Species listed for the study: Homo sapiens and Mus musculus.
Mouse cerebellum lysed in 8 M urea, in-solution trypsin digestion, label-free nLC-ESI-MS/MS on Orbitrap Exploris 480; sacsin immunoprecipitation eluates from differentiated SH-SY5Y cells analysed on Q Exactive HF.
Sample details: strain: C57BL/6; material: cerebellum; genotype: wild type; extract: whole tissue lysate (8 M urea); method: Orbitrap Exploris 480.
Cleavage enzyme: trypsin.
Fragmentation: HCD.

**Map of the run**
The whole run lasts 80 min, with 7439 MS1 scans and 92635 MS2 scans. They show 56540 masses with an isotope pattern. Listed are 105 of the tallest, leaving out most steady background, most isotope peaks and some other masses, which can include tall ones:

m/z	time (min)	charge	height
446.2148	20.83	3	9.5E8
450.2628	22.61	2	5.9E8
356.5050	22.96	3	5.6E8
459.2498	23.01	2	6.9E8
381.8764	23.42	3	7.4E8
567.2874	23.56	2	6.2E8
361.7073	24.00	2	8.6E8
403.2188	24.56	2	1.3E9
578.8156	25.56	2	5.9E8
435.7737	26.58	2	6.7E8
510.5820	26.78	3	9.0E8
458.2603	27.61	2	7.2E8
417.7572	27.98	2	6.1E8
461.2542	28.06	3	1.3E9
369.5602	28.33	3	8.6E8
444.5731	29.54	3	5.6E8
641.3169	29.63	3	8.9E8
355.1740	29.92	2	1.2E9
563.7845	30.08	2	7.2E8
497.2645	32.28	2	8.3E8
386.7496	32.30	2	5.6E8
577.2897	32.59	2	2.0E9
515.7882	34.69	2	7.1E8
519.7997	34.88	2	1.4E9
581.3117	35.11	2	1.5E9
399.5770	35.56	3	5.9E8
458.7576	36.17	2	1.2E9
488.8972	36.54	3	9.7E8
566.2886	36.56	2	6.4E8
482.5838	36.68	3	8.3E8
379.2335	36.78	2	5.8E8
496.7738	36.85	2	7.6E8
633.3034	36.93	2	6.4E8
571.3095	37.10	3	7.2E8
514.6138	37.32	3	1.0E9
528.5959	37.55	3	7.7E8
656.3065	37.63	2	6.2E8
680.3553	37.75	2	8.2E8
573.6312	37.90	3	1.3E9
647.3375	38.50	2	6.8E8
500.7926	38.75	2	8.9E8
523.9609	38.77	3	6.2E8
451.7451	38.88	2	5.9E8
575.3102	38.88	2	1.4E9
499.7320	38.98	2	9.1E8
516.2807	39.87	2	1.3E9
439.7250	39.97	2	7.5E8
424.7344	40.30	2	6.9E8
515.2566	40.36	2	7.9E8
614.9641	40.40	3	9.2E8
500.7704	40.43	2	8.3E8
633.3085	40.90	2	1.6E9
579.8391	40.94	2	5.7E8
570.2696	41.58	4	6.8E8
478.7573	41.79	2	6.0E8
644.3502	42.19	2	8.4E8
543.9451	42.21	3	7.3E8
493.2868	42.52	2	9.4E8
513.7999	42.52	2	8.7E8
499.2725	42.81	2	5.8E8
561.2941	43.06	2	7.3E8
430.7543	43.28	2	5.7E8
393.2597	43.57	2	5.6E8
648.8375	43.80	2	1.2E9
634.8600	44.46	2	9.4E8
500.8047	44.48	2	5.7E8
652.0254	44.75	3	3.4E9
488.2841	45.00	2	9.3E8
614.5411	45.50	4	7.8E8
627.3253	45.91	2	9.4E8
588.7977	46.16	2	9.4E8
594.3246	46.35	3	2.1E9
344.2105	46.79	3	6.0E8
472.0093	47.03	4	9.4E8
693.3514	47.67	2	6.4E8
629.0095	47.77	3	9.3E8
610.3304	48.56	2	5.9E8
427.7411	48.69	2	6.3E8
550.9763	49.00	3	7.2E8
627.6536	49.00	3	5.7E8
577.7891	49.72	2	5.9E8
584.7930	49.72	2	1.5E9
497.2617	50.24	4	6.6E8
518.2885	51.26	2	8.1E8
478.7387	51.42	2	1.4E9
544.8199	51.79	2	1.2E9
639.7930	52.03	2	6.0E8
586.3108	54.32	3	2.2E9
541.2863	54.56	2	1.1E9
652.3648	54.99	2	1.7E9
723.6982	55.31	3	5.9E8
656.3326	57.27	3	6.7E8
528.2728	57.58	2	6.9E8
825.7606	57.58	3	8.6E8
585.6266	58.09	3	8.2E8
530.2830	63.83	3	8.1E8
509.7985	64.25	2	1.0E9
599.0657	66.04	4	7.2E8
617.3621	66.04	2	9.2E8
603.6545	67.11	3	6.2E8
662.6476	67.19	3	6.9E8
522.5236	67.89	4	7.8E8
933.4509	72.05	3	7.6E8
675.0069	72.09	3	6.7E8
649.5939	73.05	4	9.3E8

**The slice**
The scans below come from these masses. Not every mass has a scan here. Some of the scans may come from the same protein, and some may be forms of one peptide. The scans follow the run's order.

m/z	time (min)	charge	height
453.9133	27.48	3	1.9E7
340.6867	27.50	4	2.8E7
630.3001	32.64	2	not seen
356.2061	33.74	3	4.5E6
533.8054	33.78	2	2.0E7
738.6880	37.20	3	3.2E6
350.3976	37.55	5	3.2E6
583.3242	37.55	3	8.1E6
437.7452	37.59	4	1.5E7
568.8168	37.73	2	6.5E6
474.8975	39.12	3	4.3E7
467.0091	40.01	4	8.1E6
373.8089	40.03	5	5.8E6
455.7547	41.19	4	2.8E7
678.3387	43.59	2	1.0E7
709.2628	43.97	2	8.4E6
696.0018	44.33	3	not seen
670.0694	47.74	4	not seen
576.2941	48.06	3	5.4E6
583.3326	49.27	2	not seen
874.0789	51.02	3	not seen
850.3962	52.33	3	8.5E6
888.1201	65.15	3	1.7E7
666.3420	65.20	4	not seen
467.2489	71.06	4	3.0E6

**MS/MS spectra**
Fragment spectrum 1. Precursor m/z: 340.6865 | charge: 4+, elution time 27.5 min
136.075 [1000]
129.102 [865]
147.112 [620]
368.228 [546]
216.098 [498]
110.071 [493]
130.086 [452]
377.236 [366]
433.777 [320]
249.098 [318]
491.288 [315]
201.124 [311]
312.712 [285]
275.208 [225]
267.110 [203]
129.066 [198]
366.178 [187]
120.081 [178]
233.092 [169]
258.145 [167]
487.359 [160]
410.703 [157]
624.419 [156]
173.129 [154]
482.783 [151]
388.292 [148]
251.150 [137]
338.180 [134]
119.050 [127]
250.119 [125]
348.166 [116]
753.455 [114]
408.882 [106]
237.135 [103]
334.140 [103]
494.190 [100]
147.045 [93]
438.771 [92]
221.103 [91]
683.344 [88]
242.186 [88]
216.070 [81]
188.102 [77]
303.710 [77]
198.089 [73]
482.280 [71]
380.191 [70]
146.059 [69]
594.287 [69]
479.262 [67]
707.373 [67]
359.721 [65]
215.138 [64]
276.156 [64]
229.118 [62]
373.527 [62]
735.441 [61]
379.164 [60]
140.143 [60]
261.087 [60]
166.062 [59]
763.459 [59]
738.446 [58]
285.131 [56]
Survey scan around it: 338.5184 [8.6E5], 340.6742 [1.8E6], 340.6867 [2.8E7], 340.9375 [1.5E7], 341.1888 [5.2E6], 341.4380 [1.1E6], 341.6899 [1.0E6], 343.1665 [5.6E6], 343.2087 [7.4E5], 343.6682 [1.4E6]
Fragment ions: 147.112 -> y1 | 275.208 -> y2 | 388.292 -> y3 | 487.359 -> y4 | 624.419 -> y5 | 312.712 -> y5++ | 753.455 -> y6 | 377.236 -> y6++ | 433.777 -> y7++ | 491.288 -> y8++ | 216.098 -> b2 | 379.164 -> b3 | 494.190 -> b4 | 129.102 -> y1-H2O | 130.086 -> y1-NH3 | 735.441 -> y6-H2O | 368.228 -> y6-H2O++ | 482.280 -> y8-H2O++ | 482.783 -> y8-NH3++ | 198.089 -> b2-H2O | 188.102 -> a2 | 201.124 -> int. DI-CO | 229.118 -> int. DI | 237.135 -> int. HV | 242.186 -> int. IK | 249.098 -> int. EH-H2O | 267.110 -> int. EH | 348.166 -> int. EHV-H2O | 366.178 -> int. EHV | 380.191 -> int. IEH | 479.262 -> int. IEHV | 110.071 -> imm. H | 136.075 -> imm. Y
ID: TNYDIEHVIKK, 99%

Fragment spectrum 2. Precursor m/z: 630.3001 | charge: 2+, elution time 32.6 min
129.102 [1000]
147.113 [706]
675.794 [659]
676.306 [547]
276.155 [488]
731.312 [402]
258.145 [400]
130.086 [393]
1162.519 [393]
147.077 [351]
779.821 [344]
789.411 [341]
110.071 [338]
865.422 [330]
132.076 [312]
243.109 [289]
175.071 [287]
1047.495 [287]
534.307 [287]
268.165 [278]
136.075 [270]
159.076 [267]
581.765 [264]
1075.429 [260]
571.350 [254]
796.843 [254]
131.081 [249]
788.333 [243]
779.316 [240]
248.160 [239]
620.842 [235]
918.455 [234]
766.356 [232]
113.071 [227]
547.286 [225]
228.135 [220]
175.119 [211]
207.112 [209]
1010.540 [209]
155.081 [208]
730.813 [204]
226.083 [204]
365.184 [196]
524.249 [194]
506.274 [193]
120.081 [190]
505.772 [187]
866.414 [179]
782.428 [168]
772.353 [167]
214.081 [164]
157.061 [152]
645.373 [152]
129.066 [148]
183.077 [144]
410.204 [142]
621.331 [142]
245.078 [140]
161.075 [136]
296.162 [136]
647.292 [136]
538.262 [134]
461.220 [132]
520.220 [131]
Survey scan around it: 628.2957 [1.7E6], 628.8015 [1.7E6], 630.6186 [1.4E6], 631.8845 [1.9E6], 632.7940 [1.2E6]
Fragment ions: nothing assigned
ID: no reliable match

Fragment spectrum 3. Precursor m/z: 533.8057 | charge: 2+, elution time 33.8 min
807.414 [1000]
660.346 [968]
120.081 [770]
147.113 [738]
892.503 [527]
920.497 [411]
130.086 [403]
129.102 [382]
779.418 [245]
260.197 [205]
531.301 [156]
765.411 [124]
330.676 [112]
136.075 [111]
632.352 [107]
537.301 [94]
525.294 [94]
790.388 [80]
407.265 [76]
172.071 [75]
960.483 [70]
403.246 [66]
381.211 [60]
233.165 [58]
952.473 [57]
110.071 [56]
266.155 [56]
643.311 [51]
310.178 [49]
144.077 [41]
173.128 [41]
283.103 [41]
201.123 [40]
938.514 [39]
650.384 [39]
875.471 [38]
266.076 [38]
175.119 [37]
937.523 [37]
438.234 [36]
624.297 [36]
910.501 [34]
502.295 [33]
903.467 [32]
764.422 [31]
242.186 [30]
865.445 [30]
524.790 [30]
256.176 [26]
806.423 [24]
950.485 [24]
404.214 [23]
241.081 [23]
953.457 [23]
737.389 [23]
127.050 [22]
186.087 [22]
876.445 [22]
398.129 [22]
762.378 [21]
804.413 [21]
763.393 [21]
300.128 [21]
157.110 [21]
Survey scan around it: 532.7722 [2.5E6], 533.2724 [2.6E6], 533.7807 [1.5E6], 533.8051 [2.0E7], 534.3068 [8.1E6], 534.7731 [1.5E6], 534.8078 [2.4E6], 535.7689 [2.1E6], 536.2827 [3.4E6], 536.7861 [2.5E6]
Fragment ions: 147.113 -> y1 | 260.197 -> y2 | 407.265 -> y3 | 910.501 -> y7 | 256.176 -> b2 | 403.246 -> b3 | 531.301 -> b4 | 266.155 -> b4++ | 660.346 -> b5 | 330.676 -> b5++ | 807.414 -> b6 | 404.214 -> b6++ | 920.497 -> b7 | 129.102 -> y1-H2O | 130.086 -> y1-NH3 | 242.186 -> y2-H2O | 790.388 -> b6-NH3 | 903.467 -> b7-NH3 | 632.352 -> a5 | 779.418 -> a6 | 892.503 -> a7 | 525.294 -> precursor-NH3++ | 120.081 -> imm. F
ID: RVFQEFIK, 99%

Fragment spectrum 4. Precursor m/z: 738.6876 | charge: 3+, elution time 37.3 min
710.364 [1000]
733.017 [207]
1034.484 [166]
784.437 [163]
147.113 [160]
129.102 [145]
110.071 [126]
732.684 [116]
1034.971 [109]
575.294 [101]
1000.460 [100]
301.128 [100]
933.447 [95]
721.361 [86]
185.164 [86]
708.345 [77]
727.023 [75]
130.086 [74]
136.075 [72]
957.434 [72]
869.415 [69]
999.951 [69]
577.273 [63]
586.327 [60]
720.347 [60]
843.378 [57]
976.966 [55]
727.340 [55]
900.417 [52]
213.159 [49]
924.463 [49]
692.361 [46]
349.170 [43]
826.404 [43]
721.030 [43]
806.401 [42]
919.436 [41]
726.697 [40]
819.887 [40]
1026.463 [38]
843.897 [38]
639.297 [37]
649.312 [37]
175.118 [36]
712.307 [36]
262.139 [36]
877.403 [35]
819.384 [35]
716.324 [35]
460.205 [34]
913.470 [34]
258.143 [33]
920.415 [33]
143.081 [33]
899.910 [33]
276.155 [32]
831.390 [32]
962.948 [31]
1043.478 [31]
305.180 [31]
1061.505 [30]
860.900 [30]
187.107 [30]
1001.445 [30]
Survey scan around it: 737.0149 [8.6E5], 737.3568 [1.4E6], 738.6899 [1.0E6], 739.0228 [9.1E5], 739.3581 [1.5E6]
Fragment ions: 147.113 -> y1 | 262.139 -> y2 | 349.170 -> y3 | 877.403 -> y9 | 577.273 -> b5 | 819.384 -> b7 | 1034.484 -> b10 | 869.415 -> b17++ | 933.447 -> b18++ | 976.966 -> b19++ | 129.102 -> y1-H2O | 130.086 -> y1-NH3 | 460.205 -> y4-NH3 | 860.900 -> b17-NH3++ | 732.684 -> precursor-H2O+++ | 733.017 -> precursor-NH3+++
ID: GRTFDEIASGFRQGGASQSDK, 90%

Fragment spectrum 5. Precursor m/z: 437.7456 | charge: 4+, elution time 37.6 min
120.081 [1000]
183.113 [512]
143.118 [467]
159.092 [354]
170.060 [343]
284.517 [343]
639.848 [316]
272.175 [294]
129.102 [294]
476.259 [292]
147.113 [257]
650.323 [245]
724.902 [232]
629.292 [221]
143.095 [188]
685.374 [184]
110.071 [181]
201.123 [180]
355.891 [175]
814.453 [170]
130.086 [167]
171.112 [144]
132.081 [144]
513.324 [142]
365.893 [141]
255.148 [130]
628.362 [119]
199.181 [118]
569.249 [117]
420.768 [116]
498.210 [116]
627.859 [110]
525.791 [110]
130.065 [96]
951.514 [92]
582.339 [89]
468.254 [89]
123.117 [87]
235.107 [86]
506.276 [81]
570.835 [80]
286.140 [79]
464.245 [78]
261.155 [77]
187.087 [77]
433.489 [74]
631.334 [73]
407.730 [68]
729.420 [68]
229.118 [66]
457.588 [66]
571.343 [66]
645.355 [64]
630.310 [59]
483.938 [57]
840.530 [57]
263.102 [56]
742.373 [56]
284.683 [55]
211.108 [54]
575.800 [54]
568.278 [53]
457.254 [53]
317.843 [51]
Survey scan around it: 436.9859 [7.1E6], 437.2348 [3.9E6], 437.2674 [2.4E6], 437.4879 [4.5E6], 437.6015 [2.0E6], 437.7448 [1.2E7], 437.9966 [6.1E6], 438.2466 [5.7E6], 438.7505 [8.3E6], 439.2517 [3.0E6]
Fragment ions: 147.113 -> y1 | 261.155 -> y2 | 814.453 -> y7 | 407.730 -> y7++ | 951.514 -> y8 | 476.259 -> y8++ | 317.843 -> y8+++ | 525.791 -> y9++ | 582.339 -> y10++ | 639.848 -> y11++ | 724.902 -> y13++ | 129.102 -> y1-H2O | 130.086 -> y1-NH3 | 631.334 -> y11-NH3++ | 272.175 -> a2 | 433.489 -> precursor-NH3++++ | 286.140 -> int. GLD | 110.071 -> imm. H | 159.092 -> imm. W
ID: WIGLDLVHGKPRDNK, 99%

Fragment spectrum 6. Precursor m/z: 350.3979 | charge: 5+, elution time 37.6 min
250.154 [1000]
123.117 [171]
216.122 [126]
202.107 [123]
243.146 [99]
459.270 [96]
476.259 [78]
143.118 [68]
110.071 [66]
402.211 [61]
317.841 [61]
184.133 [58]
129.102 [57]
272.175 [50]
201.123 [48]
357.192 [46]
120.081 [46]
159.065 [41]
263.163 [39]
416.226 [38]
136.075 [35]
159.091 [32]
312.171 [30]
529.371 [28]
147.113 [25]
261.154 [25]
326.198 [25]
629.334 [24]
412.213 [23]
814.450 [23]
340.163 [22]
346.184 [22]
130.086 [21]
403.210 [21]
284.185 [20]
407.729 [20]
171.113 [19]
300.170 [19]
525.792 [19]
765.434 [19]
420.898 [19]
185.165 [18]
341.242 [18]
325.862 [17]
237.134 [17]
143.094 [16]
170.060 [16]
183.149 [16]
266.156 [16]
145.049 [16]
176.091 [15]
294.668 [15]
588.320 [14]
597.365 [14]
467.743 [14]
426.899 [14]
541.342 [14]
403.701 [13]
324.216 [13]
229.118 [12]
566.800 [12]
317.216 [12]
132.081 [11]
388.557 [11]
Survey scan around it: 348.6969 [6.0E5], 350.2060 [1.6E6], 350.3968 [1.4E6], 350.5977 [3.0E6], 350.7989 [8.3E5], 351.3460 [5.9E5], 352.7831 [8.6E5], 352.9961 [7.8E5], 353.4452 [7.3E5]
Same neutral mass as scan 5, at another charge and at about the same time. Recurring here: scan 5's y1, y2, y7, y7++, y8++, y8+++ and y9++.
Fragment ions: 147.113 -> y1 | 261.154 -> y2 | 629.334 -> y5 | 814.450 -> y7 | 407.729 -> y7++ | 476.259 -> y8++ | 317.841 -> y8+++ | 525.792 -> y9++ | 388.557 -> y10+++ | 426.899 -> y11+++ | 300.170 -> b2 | 357.192 -> b3 | 129.102 -> y1-H2O | 130.086 -> y1-NH3 | 243.146 -> y2-H2O | 467.743 -> y8-NH3++ | 272.175 -> a2 | 110.071 -> imm. H | 159.091 -> imm. W
ID: WIGLDLVHGKPRDNK, 99%

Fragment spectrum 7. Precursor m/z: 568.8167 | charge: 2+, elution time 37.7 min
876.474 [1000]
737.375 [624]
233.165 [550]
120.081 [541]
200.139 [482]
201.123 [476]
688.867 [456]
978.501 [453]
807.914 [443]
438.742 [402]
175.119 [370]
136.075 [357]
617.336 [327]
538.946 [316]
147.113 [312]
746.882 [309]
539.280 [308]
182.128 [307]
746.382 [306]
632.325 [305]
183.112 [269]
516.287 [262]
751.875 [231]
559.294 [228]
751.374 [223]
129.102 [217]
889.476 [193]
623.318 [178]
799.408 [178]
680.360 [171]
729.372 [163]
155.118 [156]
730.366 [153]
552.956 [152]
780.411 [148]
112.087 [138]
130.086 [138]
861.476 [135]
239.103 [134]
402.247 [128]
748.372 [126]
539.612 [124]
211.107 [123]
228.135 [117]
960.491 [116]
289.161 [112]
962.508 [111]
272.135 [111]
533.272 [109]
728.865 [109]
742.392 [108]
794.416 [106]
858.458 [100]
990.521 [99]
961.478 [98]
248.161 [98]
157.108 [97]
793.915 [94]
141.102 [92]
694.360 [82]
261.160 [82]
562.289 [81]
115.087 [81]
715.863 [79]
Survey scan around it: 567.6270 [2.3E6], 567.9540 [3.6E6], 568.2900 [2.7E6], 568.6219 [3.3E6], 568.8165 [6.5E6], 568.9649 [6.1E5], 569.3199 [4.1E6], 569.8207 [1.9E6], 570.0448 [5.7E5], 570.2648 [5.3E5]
Fragment ions: 147.113 -> y1 | 248.161 -> y2 | 623.318 -> y5 | 876.474 -> y7 | 438.742 -> y7++ | 261.160 -> b2 | 889.476 -> b7 | 990.521 -> b8 | 129.102 -> y1-H2O | 130.086 -> y1-NH3 | 858.458 -> y7-H2O | 233.165 -> a2 | 861.476 -> a7 | 730.366 -> int. PRPMFT | 112.087 -> imm. R-NH3 | 120.081 -> imm. F
ID: FLPRPMFTK, 95%

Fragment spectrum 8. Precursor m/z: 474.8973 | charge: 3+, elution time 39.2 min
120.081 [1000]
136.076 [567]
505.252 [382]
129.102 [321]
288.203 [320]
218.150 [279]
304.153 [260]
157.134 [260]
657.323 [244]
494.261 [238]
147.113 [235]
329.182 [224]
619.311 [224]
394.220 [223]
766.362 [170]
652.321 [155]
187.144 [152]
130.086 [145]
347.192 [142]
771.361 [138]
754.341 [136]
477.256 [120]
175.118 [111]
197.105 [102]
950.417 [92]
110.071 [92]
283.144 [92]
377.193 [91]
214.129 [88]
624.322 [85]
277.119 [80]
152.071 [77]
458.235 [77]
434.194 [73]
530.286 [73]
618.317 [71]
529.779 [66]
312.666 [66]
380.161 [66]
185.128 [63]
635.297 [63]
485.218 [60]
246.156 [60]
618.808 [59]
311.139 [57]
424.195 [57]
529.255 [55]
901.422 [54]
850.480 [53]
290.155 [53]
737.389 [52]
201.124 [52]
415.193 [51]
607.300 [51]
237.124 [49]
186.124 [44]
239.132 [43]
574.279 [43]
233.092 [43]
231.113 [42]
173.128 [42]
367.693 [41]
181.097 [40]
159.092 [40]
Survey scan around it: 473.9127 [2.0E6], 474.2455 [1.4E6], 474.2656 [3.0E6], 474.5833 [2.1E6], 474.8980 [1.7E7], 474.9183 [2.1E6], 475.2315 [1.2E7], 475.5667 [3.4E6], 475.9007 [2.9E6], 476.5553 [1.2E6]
Fragment ions: 147.113 -> y1 | 218.150 -> y2 | 347.192 -> y3 | 494.261 -> y4 | 657.323 -> y5 | 771.361 -> y6 | 214.129 -> b2 | 377.193 -> b3 | 505.252 -> b4 | 652.321 -> b5 | 766.362 -> b6 | 129.102 -> y1-H2O | 130.086 -> y1-NH3 | 201.124 -> y2-NH3 | 329.182 -> y3-H2O | 754.341 -> y6-NH3 | 197.105 -> b2-NH3 | 635.297 -> b5-NH3 | 477.256 -> a4 | 624.322 -> a5 | 277.119 -> int. FE | 283.144 -> int. YF-CO | 311.139 -> int. YF | 120.081 -> imm. F | 136.076 -> imm. Y
ID: GRYQFNYFEAK, 99%

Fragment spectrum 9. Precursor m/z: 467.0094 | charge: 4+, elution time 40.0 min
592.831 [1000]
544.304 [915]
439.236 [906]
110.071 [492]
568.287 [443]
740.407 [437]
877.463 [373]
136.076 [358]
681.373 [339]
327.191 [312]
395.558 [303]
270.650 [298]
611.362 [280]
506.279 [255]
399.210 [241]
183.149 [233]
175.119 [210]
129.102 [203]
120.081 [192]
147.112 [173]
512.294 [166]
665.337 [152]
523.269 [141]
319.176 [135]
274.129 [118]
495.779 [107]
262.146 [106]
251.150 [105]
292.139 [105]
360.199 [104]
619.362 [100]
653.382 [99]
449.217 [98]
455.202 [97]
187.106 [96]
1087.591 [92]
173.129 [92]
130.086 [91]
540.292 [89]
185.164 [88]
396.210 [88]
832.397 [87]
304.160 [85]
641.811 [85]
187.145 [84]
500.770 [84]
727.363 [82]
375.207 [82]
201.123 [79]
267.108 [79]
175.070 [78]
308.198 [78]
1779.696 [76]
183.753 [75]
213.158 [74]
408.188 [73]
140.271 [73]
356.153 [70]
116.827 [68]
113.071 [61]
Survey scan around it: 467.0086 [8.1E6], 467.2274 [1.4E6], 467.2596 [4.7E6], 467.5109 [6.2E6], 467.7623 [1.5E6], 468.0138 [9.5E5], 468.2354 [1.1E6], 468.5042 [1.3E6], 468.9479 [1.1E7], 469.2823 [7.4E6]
Fragment ions: 175.119 -> y1 | 399.210 -> y3 | 512.294 -> y4 | 611.362 -> y5 | 740.407 -> y6 | 877.463 -> y7 | 439.236 -> y7++ | 495.779 -> y8++ | 1087.591 -> y9 | 544.304 -> y9++ | 592.831 -> y10++ | 395.558 -> y10+++ | 292.139 -> b3 | 455.202 -> b4 | 568.287 -> b5 | 681.373 -> b6 | 274.129 -> b3-H2O | 540.292 -> a5 | 185.164 -> int. VI-CO | 213.158 -> int. VI | 251.150 -> int. IH | 267.108 -> int. HE | 308.198 -> int. LPP | 110.071 -> imm. H | 136.076 -> imm. Y
ID: GPHYLLPPIHEVIHSR, 99%

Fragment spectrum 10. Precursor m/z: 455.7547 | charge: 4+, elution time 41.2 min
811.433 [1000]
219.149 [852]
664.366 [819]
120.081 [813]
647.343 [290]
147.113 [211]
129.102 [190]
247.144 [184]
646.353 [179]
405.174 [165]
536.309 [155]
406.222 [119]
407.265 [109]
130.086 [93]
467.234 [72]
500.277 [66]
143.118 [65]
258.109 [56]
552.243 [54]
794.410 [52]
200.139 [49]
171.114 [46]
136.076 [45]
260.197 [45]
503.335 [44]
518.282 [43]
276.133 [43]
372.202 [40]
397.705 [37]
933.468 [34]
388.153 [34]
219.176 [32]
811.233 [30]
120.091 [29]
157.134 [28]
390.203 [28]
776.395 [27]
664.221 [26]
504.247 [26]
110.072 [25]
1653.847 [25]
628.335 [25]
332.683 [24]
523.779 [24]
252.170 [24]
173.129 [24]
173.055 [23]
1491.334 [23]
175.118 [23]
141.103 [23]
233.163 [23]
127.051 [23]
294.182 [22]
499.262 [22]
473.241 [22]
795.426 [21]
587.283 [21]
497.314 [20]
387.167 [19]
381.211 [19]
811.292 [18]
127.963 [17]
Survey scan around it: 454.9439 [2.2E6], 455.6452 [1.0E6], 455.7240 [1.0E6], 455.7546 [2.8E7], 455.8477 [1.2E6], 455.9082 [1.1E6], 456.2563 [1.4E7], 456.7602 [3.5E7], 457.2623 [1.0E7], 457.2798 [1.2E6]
Against scan 3, this peptide measures about 753.39 Da heavier. The peaks in common include that scan's y1, y2 and y3.
Fragment ions: 147.113 -> y1 | 260.197 -> y2 | 407.265 -> y3 | 536.309 -> y4 | 664.366 -> y5 | 332.683 -> y5++ | 811.433 -> y6 | 406.222 -> y6++ | 129.102 -> y1-H2O | 130.086 -> y1-NH3 | 646.353 -> y5-H2O | 647.343 -> y5-NH3 | 794.410 -> y6-NH3 | 397.705 -> y6-NH3++ | 219.149 -> int. VF-CO | 247.144 -> int. VF | 258.109 -> int. QE | 276.133 -> int. FQ | 387.167 -> int. FQE-H2O | 390.203 -> int. EFI | 405.174 -> int. FQE | 504.247 -> int. VFQE | 552.243 -> int. FQEF | 110.072 -> imm. H | 120.081 -> imm. F | 136.076 -> imm. Y
ID: SYPHLRRVFQEFIK, 90%

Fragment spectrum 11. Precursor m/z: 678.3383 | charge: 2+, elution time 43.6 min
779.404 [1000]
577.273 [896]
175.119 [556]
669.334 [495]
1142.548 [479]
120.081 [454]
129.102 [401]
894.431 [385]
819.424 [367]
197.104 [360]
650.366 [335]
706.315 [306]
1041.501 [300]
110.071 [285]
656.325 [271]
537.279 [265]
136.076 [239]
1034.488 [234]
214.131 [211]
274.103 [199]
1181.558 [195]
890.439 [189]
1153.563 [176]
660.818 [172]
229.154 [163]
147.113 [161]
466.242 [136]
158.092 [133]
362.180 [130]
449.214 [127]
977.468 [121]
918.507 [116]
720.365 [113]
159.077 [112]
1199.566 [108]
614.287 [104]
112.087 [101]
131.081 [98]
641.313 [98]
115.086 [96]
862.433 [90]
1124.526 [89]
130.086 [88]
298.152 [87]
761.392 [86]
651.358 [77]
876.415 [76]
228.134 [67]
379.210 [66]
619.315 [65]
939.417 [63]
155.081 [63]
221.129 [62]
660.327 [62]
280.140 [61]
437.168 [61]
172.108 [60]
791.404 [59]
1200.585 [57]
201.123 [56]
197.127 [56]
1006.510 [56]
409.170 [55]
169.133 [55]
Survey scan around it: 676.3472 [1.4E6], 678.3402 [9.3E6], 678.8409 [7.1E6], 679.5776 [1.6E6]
Fragment ions: 175.119 -> y1 | 379.210 -> y3 | 466.242 -> y4 | 537.279 -> y5 | 650.366 -> y6 | 779.404 -> y7 | 894.431 -> y8 | 1041.501 -> y9 | 1142.548 -> y10 | 214.131 -> b2 | 577.273 -> b5 | 706.315 -> b6 | 890.439 -> b8 | 977.468 -> b9 | 1034.488 -> b10 | 1181.558 -> b11 | 158.092 -> y1-NH3 | 362.180 -> y3-NH3 | 449.214 -> y4-NH3 | 761.392 -> y7-H2O | 876.415 -> y8-H2O | 641.313 -> y11-NH3++ | 197.104 -> b2-NH3 | 298.152 -> b3-NH3 | 1153.563 -> a11 | 669.334 -> precursor-H2O++ | 112.087 -> imm. R-NH3 | 120.081 -> imm. F
ID: GRTFDEIASGFR, 99%
Further peaks fit a co-eluting peptide: SADYVVTGAWSAK (2+), giving 147.113 -> y1 | 159.077 -> b2 | 274.103 -> b3 | 437.168 -> b4 | 619.315 -> y6 | 720.365 -> y7 | 918.507 -> y9

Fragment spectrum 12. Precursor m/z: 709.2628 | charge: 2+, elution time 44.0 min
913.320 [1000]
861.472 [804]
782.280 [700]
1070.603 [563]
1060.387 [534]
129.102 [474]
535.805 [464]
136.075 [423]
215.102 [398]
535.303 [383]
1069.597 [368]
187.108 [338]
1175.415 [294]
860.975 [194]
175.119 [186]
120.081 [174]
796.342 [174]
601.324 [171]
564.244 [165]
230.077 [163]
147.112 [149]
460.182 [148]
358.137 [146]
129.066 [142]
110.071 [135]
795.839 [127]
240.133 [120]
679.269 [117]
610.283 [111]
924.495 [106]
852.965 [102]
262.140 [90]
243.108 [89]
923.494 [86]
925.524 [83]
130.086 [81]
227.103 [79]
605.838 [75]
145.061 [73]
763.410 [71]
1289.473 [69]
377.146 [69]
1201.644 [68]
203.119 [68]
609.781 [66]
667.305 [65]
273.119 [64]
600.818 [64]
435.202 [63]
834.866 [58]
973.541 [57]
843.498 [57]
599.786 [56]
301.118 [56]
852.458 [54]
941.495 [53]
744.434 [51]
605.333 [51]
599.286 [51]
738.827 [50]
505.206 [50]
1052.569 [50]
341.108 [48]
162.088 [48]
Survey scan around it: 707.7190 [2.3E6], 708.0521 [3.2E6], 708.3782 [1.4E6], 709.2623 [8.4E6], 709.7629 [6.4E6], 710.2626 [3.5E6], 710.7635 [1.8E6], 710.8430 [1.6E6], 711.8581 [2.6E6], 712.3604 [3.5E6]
Fragment ions: 175.119 -> y1 | 435.202 -> y3 | 564.244 -> y4 | 679.269 -> y5 | 782.280 -> y6 | 913.320 -> y7 | 1060.387 -> y8 | 1175.415 -> y9 | 129.066 -> b2 | 243.108 -> b3 | 358.137 -> b4 | 505.206 -> b5 | 341.108 -> b4-NH3 | 377.146 -> int. NDF | 120.081 -> imm. F
ID: GANDFMCDEMER, 99%

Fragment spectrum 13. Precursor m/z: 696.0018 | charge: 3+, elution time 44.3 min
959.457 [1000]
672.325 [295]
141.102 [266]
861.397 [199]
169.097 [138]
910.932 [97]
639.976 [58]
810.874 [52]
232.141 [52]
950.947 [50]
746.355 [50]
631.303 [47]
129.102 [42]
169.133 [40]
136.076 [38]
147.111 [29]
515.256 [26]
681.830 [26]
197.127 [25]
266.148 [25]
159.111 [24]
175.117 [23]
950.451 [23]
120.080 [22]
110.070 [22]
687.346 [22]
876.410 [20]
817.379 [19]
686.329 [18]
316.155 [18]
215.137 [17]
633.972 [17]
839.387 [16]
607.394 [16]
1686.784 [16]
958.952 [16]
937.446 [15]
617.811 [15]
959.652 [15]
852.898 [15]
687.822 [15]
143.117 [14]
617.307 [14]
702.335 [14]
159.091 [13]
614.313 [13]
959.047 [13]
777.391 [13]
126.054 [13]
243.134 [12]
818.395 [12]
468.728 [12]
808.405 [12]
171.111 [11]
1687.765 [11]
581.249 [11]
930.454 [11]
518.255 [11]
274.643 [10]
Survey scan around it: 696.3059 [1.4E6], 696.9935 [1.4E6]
Fragment ions: 175.117 -> y1 | 232.141 -> y2 | 515.256 -> y5 | 777.391 -> y7 | 617.307 -> y10++ | 681.830 -> y11++ | 746.355 -> y12++ | 810.874 -> y13++ | 861.397 -> y14++ | 910.932 -> y15++ | 959.457 -> y16++ | 639.976 -> y16+++ | 672.325 -> y17+++ | 169.097 -> b2 | 266.148 -> b3 | 950.451 -> y16-H2O++ | 950.947 -> y16-NH3++ | 141.102 -> a2 | 169.133 -> int. PV-CO | 197.127 -> int. PV | 136.076 -> imm. Y | 159.091 -> imm. W | 617.811 -> y10++ isotope
ID: APPVTEEEWNRYVGPEGR, 99%

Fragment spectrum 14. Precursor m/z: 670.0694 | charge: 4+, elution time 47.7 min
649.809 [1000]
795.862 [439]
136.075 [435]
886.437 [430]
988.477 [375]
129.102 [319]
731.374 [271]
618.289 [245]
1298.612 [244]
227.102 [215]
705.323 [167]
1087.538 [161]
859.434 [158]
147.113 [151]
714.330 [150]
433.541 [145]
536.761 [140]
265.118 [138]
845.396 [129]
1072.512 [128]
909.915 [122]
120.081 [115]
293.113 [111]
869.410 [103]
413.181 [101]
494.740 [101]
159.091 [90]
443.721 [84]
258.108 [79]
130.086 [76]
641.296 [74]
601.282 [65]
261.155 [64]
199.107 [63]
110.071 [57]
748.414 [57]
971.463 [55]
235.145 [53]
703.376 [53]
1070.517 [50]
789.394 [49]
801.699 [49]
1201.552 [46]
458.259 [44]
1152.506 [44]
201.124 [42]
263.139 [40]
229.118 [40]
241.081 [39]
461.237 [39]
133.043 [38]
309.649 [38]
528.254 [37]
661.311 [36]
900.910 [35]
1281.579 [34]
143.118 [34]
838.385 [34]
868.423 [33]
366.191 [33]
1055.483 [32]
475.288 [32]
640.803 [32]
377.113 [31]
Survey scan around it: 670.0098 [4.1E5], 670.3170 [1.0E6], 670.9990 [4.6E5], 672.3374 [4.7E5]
Fragment ions: 147.113 -> y1 | 261.155 -> y2 | 461.237 -> y4 | 886.437 -> y8 | 443.721 -> y8++ | 1072.512 -> y9 | 536.761 -> y9++ | 1201.552 -> y10 | 601.282 -> y10++ | 1298.612 -> y11 | 649.809 -> y11++ | 433.541 -> y11+++ | 714.330 -> y12++ | 795.862 -> y13++ | 845.396 -> y14++ | 909.915 -> y15++ | 458.259 -> b4 | 618.289 -> b5 | 309.649 -> b5++ | 731.374 -> b6 | 366.191 -> b6++ | 859.434 -> b7 | 988.477 -> b8 | 494.740 -> b8++ | 1087.538 -> b9 | 129.102 -> y1-H2O | 130.086 -> y1-NH3 | 868.423 -> y8-H2O | 869.410 -> y8-NH3 | 1055.483 -> y9-NH3 | 1281.579 -> y11-NH3 | 640.803 -> y11-H2O++ | 641.296 -> y11-NH3++ | 705.323 -> y12-H2O++ | 900.910 -> y15-H2O++ | 1070.517 -> b9-NH3 | 703.376 -> a6 | 199.107 -> int. EP-CO | 201.124 -> int. LS | 227.102 -> int. EP | 229.118 -> int. EV | 235.145 -> int. VY-CO | 258.108 -> int. QE | 263.139 -> int. VY | 265.118 -> int. YE-CO | 293.113 -> int. YE | 377.113 -> int. SEC(cam) | 413.181 -> int. PEW | 133.043 -> imm. C(cam) | 136.075 -> imm. Y | 159.091 -> imm. W
ID: KLSEC(cam)LQEVYEPEWPGRDEANK, 99%

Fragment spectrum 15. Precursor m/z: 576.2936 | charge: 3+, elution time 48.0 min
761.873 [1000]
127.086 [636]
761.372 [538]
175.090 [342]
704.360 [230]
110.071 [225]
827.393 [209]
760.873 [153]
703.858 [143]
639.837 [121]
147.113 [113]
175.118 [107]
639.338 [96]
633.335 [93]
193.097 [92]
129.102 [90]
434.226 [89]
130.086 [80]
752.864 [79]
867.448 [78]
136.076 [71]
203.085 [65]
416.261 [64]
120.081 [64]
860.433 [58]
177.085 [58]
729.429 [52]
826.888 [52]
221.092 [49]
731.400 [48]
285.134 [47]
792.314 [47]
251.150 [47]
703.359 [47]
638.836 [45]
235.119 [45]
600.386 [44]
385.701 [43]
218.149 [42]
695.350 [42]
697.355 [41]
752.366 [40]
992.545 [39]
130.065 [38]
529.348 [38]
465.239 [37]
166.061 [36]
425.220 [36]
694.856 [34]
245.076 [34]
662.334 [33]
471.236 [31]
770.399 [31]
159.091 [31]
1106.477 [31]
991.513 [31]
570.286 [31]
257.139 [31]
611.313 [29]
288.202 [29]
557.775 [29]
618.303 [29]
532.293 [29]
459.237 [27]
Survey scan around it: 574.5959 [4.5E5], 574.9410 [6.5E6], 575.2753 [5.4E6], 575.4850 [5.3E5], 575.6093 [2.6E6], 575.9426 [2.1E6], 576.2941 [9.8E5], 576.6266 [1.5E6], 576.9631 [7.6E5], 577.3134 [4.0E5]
Fragment ions: 147.113 -> y1 | 218.149 -> y2 | 532.293 -> y5 | 633.335 -> y6 | 770.399 -> y7 | 385.701 -> y7++ | 867.448 -> y8 | 434.226 -> y8++ | 697.355 -> y12++ | 465.239 -> y12+++ | 221.092 -> b2 | 471.236 -> b4 | 618.303 -> b5 | 860.433 -> b7 | 662.334 -> b12++ | 129.102 -> y1-H2O | 130.086 -> y1-NH3 | 425.220 -> y8-H2O++ | 203.085 -> b2-H2O | 193.097 -> a2 | 570.286 -> precursor-H2O+++ | 110.071 -> imm. H | 120.081 -> imm. F | 136.076 -> imm. Y | 159.091 -> imm. W
ID: GYLHFLEPHTAGWAK, 99%
Further peaks fit a co-eluting peptide: AMDEERFDEAIQLR (3+), giving 175.118 -> y1 | 288.202 -> y2 | 416.261 -> y3 | 529.348 -> y4 | 600.386 -> y5 | 729.429 -> y6

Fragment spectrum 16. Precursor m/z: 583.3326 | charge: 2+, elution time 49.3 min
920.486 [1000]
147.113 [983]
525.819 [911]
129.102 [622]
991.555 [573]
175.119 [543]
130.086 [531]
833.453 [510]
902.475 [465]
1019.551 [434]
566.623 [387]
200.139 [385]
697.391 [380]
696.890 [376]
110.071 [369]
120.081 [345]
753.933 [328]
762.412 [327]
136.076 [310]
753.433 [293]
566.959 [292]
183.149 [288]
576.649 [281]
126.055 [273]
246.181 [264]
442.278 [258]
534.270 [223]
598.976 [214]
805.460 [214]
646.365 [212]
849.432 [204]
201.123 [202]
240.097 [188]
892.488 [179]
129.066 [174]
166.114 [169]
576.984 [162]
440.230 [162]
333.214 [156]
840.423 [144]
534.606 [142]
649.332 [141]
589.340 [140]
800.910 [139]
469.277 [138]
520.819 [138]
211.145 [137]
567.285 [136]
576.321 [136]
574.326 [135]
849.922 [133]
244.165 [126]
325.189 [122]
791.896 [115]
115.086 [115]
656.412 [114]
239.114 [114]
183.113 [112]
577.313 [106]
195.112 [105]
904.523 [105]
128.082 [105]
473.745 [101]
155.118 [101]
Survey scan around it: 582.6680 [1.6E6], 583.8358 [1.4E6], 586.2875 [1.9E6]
Fragment ions: 147.113 -> y1 | 246.181 -> y2 | 333.214 -> y3 | 469.277 -> y8++ | 525.819 -> y9++ | 649.332 -> b5 | 762.412 -> b6 | 833.453 -> b7 | 920.486 -> b8 | 1019.551 -> b9 | 129.102 -> y1-H2O | 130.086 -> y1-NH3 | 902.475 -> b8-H2O | 201.123 -> a2 | 805.460 -> a7 | 892.488 -> a8 | 991.555 -> a9 | 574.326 -> precursor-H2O++ | 136.076 -> imm. Y
ID: DLRTYLASVK, 99%

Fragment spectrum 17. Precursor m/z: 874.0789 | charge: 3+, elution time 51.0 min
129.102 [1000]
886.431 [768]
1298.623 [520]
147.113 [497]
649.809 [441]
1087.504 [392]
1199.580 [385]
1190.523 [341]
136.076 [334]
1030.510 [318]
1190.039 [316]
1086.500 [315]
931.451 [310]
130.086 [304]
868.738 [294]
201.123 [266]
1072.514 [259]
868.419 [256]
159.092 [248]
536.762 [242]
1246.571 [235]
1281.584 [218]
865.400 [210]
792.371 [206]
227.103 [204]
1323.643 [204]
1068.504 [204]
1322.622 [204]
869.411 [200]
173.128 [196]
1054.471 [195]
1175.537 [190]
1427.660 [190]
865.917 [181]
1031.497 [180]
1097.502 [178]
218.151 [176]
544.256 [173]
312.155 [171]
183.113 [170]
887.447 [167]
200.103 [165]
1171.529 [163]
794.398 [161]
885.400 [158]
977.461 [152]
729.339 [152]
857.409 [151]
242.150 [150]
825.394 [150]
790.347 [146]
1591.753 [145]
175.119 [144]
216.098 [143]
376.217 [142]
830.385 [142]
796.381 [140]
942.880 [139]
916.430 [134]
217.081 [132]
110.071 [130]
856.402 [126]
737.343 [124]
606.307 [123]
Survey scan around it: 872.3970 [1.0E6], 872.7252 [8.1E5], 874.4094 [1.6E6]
Against scan 14, the neutral mass is about 57.03 Da lighter. The peaks in common include scan 14's y1, y8, y9, y9++, y11 and y11++. Moved by the same mass: that scan's b8 to 931.451, b9 to 1030.510.
Fragment ions: 147.113 -> y1 | 886.431 -> y8 | 1072.514 -> y9 | 536.762 -> y9++ | 1298.623 -> y11 | 649.809 -> y11++ | 1427.660 -> y12 | 1190.039 -> y20++ | 1246.571 -> y21++ | 931.451 -> b8 | 1030.510 -> b9 | 1322.622 -> b11 | 916.430 -> b15++ | 129.102 -> y1-H2O | 130.086 -> y1-NH3 | 869.411 -> y8-NH3 | 1281.584 -> y11-NH3 | 1171.529 -> b20-H2O++ | 868.419 -> precursor-NH3+++ | 173.128 -> int. LS-CO | 183.113 -> int. LS-H2O | 201.123 -> int. LS | 217.081 -> int. SE | 227.103 -> int. EP | 242.150 -> int. LQ | 136.076 -> imm. Y | 159.092 -> imm. W
ID: KLSECLQEVYEPEWPGRDEANK, 90%

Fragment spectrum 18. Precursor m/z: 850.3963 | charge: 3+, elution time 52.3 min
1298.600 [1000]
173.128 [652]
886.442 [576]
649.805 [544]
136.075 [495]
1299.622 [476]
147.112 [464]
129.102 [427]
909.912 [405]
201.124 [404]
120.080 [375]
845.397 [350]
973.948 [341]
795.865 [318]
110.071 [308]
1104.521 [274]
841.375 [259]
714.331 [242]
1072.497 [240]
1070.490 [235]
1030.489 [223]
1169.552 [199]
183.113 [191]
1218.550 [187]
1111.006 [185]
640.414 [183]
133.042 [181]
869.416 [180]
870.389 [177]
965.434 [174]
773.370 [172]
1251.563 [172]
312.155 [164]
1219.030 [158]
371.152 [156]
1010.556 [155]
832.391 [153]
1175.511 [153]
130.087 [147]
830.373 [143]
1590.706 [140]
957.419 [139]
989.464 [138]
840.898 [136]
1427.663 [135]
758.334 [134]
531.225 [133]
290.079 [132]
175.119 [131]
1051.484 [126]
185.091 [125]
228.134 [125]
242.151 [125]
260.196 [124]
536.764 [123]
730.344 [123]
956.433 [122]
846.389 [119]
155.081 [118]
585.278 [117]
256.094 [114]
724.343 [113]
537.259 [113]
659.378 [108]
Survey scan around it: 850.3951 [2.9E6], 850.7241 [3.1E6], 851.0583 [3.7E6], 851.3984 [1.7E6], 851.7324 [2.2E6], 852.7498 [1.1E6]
Compared with scan 17, this peptide measures about 71.05 Da lighter. The peaks in common include scan 17's y1, y8, y9, y9++, y11, y11++ and y12. Shifted by that mass: scan 17's b11 to 1251.563 (b10 here).
Fragment ions: 147.112 -> y1 | 886.442 -> y8 | 1072.497 -> y9 | 536.764 -> y9++ | 1298.600 -> y11 | 649.805 -> y11++ | 1427.663 -> y12 | 714.331 -> y12++ | 1590.706 -> y13 | 795.865 -> y13++ | 845.397 -> y14++ | 909.912 -> y15++ | 973.948 -> y16++ | 1030.489 -> y17++ | 1218.550 -> y20++ | 201.124 -> b2 | 1251.563 -> b10 | 129.102 -> y1-H2O | 130.087 -> y1-NH3 | 869.416 -> y8-NH3 | 965.434 -> y16-NH3++ | 183.113 -> b2-H2O | 312.155 -> b3-H2O | 585.278 -> b5-H2O | 1104.521 -> b9-H2O | 173.128 -> a2 | 155.081 -> int. PG | 242.151 -> int. LQ | 290.079 -> int. EC(cam) | 531.225 -> int. EC(cam)LQ | 133.042 -> imm. C(cam) | 136.075 -> imm. Y
ID: LSEC(cam)LQEVYEPEWPGRDEANK, 90%

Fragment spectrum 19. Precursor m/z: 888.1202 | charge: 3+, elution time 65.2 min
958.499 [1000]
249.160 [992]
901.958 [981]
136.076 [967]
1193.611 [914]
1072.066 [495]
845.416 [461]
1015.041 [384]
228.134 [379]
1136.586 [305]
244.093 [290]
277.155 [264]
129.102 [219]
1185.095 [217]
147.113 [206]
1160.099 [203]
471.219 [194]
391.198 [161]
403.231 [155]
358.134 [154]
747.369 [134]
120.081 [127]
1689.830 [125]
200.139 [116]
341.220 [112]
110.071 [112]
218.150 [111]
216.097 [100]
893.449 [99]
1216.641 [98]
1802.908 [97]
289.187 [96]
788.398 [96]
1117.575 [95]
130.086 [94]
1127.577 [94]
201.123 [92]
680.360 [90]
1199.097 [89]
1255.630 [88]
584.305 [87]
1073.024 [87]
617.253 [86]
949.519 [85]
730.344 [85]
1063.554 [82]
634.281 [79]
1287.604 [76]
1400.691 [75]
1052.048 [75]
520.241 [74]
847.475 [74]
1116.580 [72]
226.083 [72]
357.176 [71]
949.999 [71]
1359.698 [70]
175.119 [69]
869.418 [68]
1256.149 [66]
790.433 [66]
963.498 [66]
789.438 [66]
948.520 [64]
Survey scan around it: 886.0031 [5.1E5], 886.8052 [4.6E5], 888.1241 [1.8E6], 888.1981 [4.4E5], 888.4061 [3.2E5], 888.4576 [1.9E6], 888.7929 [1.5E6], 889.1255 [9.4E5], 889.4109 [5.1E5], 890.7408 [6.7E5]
Fragment ions: 147.113 -> y1 | 218.150 -> y2 | 289.187 -> y3 | 403.231 -> y4 | 789.438 -> y7 | 1117.575 -> y10 | 1359.698 -> y12 | 680.360 -> y12++ | 788.398 -> y14++ | 1689.830 -> y15 | 845.416 -> y15++ | 1802.908 -> y16 | 901.958 -> y16++ | 958.499 -> y17++ | 1015.041 -> y18++ | 1072.066 -> y19++ | 1136.586 -> y20++ | 1193.611 -> y21++ | 277.155 -> b2 | 391.198 -> b3 | 520.241 -> b4 | 634.281 -> b5 | 747.369 -> b6 | 129.102 -> y1-H2O | 130.086 -> y1-NH3 | 200.139 -> y2-H2O | 201.123 -> y2-NH3 | 893.449 -> y16-NH3++ | 1063.554 -> y19-NH3++ | 1127.577 -> y20-H2O++ | 1185.095 -> y21-NH3++ | 617.253 -> b5-NH3 | 730.344 -> b6-NH3 | 249.160 -> a2 | 216.097 -> int. NT | 226.083 -> int. NE-H2O | 228.134 -> int. IN | 244.093 -> int. NE | 341.220 -> int. NLI | 357.176 -> int. INE | 358.134 -> int. NEN | 471.219 -> int. INEN | 136.076 -> imm. Y
ID: YINENLIINTDELGRDC(cam)LINAAK, 99%

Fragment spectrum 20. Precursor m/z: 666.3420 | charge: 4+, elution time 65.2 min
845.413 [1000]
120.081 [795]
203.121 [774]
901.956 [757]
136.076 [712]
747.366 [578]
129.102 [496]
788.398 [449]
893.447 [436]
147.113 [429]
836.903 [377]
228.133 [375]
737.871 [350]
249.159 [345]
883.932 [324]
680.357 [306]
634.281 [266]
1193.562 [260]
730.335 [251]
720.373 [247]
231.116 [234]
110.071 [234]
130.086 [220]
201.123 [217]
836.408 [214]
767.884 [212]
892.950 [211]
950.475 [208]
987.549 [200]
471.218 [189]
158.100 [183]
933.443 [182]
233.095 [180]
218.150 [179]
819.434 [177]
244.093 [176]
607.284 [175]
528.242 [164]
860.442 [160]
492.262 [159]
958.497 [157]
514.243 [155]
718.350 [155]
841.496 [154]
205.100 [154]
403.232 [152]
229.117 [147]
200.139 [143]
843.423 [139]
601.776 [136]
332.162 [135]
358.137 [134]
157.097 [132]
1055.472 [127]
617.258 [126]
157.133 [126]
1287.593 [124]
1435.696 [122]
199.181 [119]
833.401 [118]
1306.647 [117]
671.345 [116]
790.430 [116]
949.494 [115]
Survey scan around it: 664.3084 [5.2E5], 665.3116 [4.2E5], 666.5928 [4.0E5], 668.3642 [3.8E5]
The same neutral mass as scan 19, at another charge and at about the same time. Recurring here: scan 19's y1, y2, y4, y12++, y14++, y15++, y16++ and y17++.
Fragment ions: 147.113 -> y1 | 218.150 -> y2 | 403.232 -> y4 | 680.357 -> y12++ | 737.871 -> y13++ | 788.398 -> y14++ | 845.413 -> y15++ | 901.956 -> y16++ | 958.497 -> y17++ | 634.281 -> b5 | 747.366 -> b6 | 860.442 -> b7 | 129.102 -> y1-H2O | 130.086 -> y1-NH3 | 200.139 -> y2-H2O | 201.123 -> y2-NH3 | 671.345 -> y12-H2O++ | 836.408 -> y15-H2O++ | 836.903 -> y15-NH3++ | 892.950 -> y16-H2O++ | 893.447 -> y16-NH3++ | 949.494 -> y17-H2O++ | 617.258 -> b5-NH3 | 730.335 -> b6-NH3 | 843.423 -> b7-NH3 | 249.159 -> a2 | 228.133 -> int. IN | 244.093 -> int. NE | 358.137 -> int. NEN | 471.218 -> int. INEN | 136.076 -> imm. Y
ID: YINENLIINTDELGRDC(cam)LINAAK, 90%

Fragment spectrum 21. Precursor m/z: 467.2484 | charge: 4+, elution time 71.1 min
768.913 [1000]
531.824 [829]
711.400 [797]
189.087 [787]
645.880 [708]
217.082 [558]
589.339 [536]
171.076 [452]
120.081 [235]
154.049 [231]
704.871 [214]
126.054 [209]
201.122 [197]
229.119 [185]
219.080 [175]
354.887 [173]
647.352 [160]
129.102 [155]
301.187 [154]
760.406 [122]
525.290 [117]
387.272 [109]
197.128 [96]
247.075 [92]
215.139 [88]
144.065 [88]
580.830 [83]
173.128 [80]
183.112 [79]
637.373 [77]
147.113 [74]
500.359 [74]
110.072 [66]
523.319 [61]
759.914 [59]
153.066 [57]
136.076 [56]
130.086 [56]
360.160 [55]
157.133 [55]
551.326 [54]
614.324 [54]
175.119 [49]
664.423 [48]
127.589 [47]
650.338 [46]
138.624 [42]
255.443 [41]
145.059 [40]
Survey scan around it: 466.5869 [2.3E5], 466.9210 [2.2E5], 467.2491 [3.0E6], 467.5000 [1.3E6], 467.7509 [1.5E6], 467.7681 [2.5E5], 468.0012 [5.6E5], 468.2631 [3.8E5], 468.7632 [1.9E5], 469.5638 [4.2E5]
Fragment ions: 147.113 -> y1 | 551.326 -> y4 | 531.824 -> y8++ | 354.887 -> y8+++ | 589.339 -> y9++ | 645.880 -> y10++ | 711.400 -> y11++ | 768.913 -> y12++ | 217.082 -> b2 | 129.102 -> y1-H2O | 130.086 -> y1-NH3 | 580.830 -> y9-NH3++ | 637.373 -> y10-NH3++ | 759.914 -> y12-H2O++ | 760.406 -> y12-NH3++ | 189.087 -> a2 | 201.122 -> int. LD-CO | 219.080 -> int. DM-CO | 229.119 -> int. LD | 247.075 -> int. DM | 360.160 -> int. LDM | 120.081 -> imm. F
ID: SELDMLDIREIFRTK, 99%

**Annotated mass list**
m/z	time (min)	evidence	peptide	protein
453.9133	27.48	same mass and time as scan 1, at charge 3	TNYDIEHVIKK	Anxa6
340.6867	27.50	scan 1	TNYDIEHVIKK	Anxa6
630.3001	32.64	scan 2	unknown	-
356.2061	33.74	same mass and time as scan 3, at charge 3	RVFQEFIK	Anxa6
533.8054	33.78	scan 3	RVFQEFIK	Anxa6
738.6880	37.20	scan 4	GRTFDEIASGFRQGGASQSDK	Slc2a1
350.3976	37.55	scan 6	WIGLDLVHGKPRDNK	Tcp1
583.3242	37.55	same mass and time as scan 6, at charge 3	WIGLDLVHGKPRDNK	Tcp1
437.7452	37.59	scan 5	WIGLDLVHGKPRDNK	Tcp1
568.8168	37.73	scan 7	FLPRPMFTK	Gstm7
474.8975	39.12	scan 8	GRYQFNYFEAK	Hapln2
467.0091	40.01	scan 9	GPHYLLPPIHEVIHSR	Hapln2
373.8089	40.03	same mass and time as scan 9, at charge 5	GPHYLLPPIHEVIHSR	Hapln2
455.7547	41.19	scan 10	SYPHLRRVFQEFIK	Anxa6
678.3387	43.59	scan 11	GRTFDEIASGFR	Slc2a1
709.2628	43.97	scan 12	GANDFMCDEMER	Tcp1
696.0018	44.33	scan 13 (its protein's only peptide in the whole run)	APPVTEEEWNRYVGPEGR	Tbc1d17 (rests on one peptide)
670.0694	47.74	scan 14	KLSEC(cam)LQEVYEPEWPGRDEANK	Bin1
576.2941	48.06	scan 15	GYLHFLEPHTAGWAK	Kif1a
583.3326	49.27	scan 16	DLRTYLASVK	Bin1
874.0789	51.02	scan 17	KLSECLQEVYEPEWPGRDEANK	Bin1
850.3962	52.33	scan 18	LSEC(cam)LQEVYEPEWPGRDEANK	Bin1
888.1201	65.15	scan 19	YINENLIINTDELGRDC(cam)LINAAK	Tcp1
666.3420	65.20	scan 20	YINENLIINTDELGRDC(cam)LINAAK	Tcp1
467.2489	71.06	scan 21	SELDMLDIREIFRTK	Anxa6

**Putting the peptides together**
- Scans 1, 3, 10 and 21: 4 peptides of Annexin A6 (Anxa6, P14824). These scans cover residues 282-296, 555-568 and 570-580 of its 673 residues.
- Scans 4 and 11: 2 peptides of Solute carrier family 2, facilitated glucose transporter member 1 (Slc2a1, P17809). These scans cover residues 457-477 of its 492 residues.
- Scans 5, 6, 12, 19 and 20: 3 peptides of T-complex protein 1 subunit alpha (Tcp1, P11983). These scans cover residues 131-153, 379-390 and 485-499 of its 556 residues.
- Scans 8 and 9: 2 peptides of Hyaluronan and proteoglycan link protein 2 (Hapln2, Q9ESM3). These scans cover residues 34-49 and 158-168 of its 341 residues.
- Scans 14, 16, 17 and 18: 3 peptides of Myc box-dependent-interacting protein 1 (Bin1, O08539). These scans cover residues 64-73 and 81-102 of its 588 residues.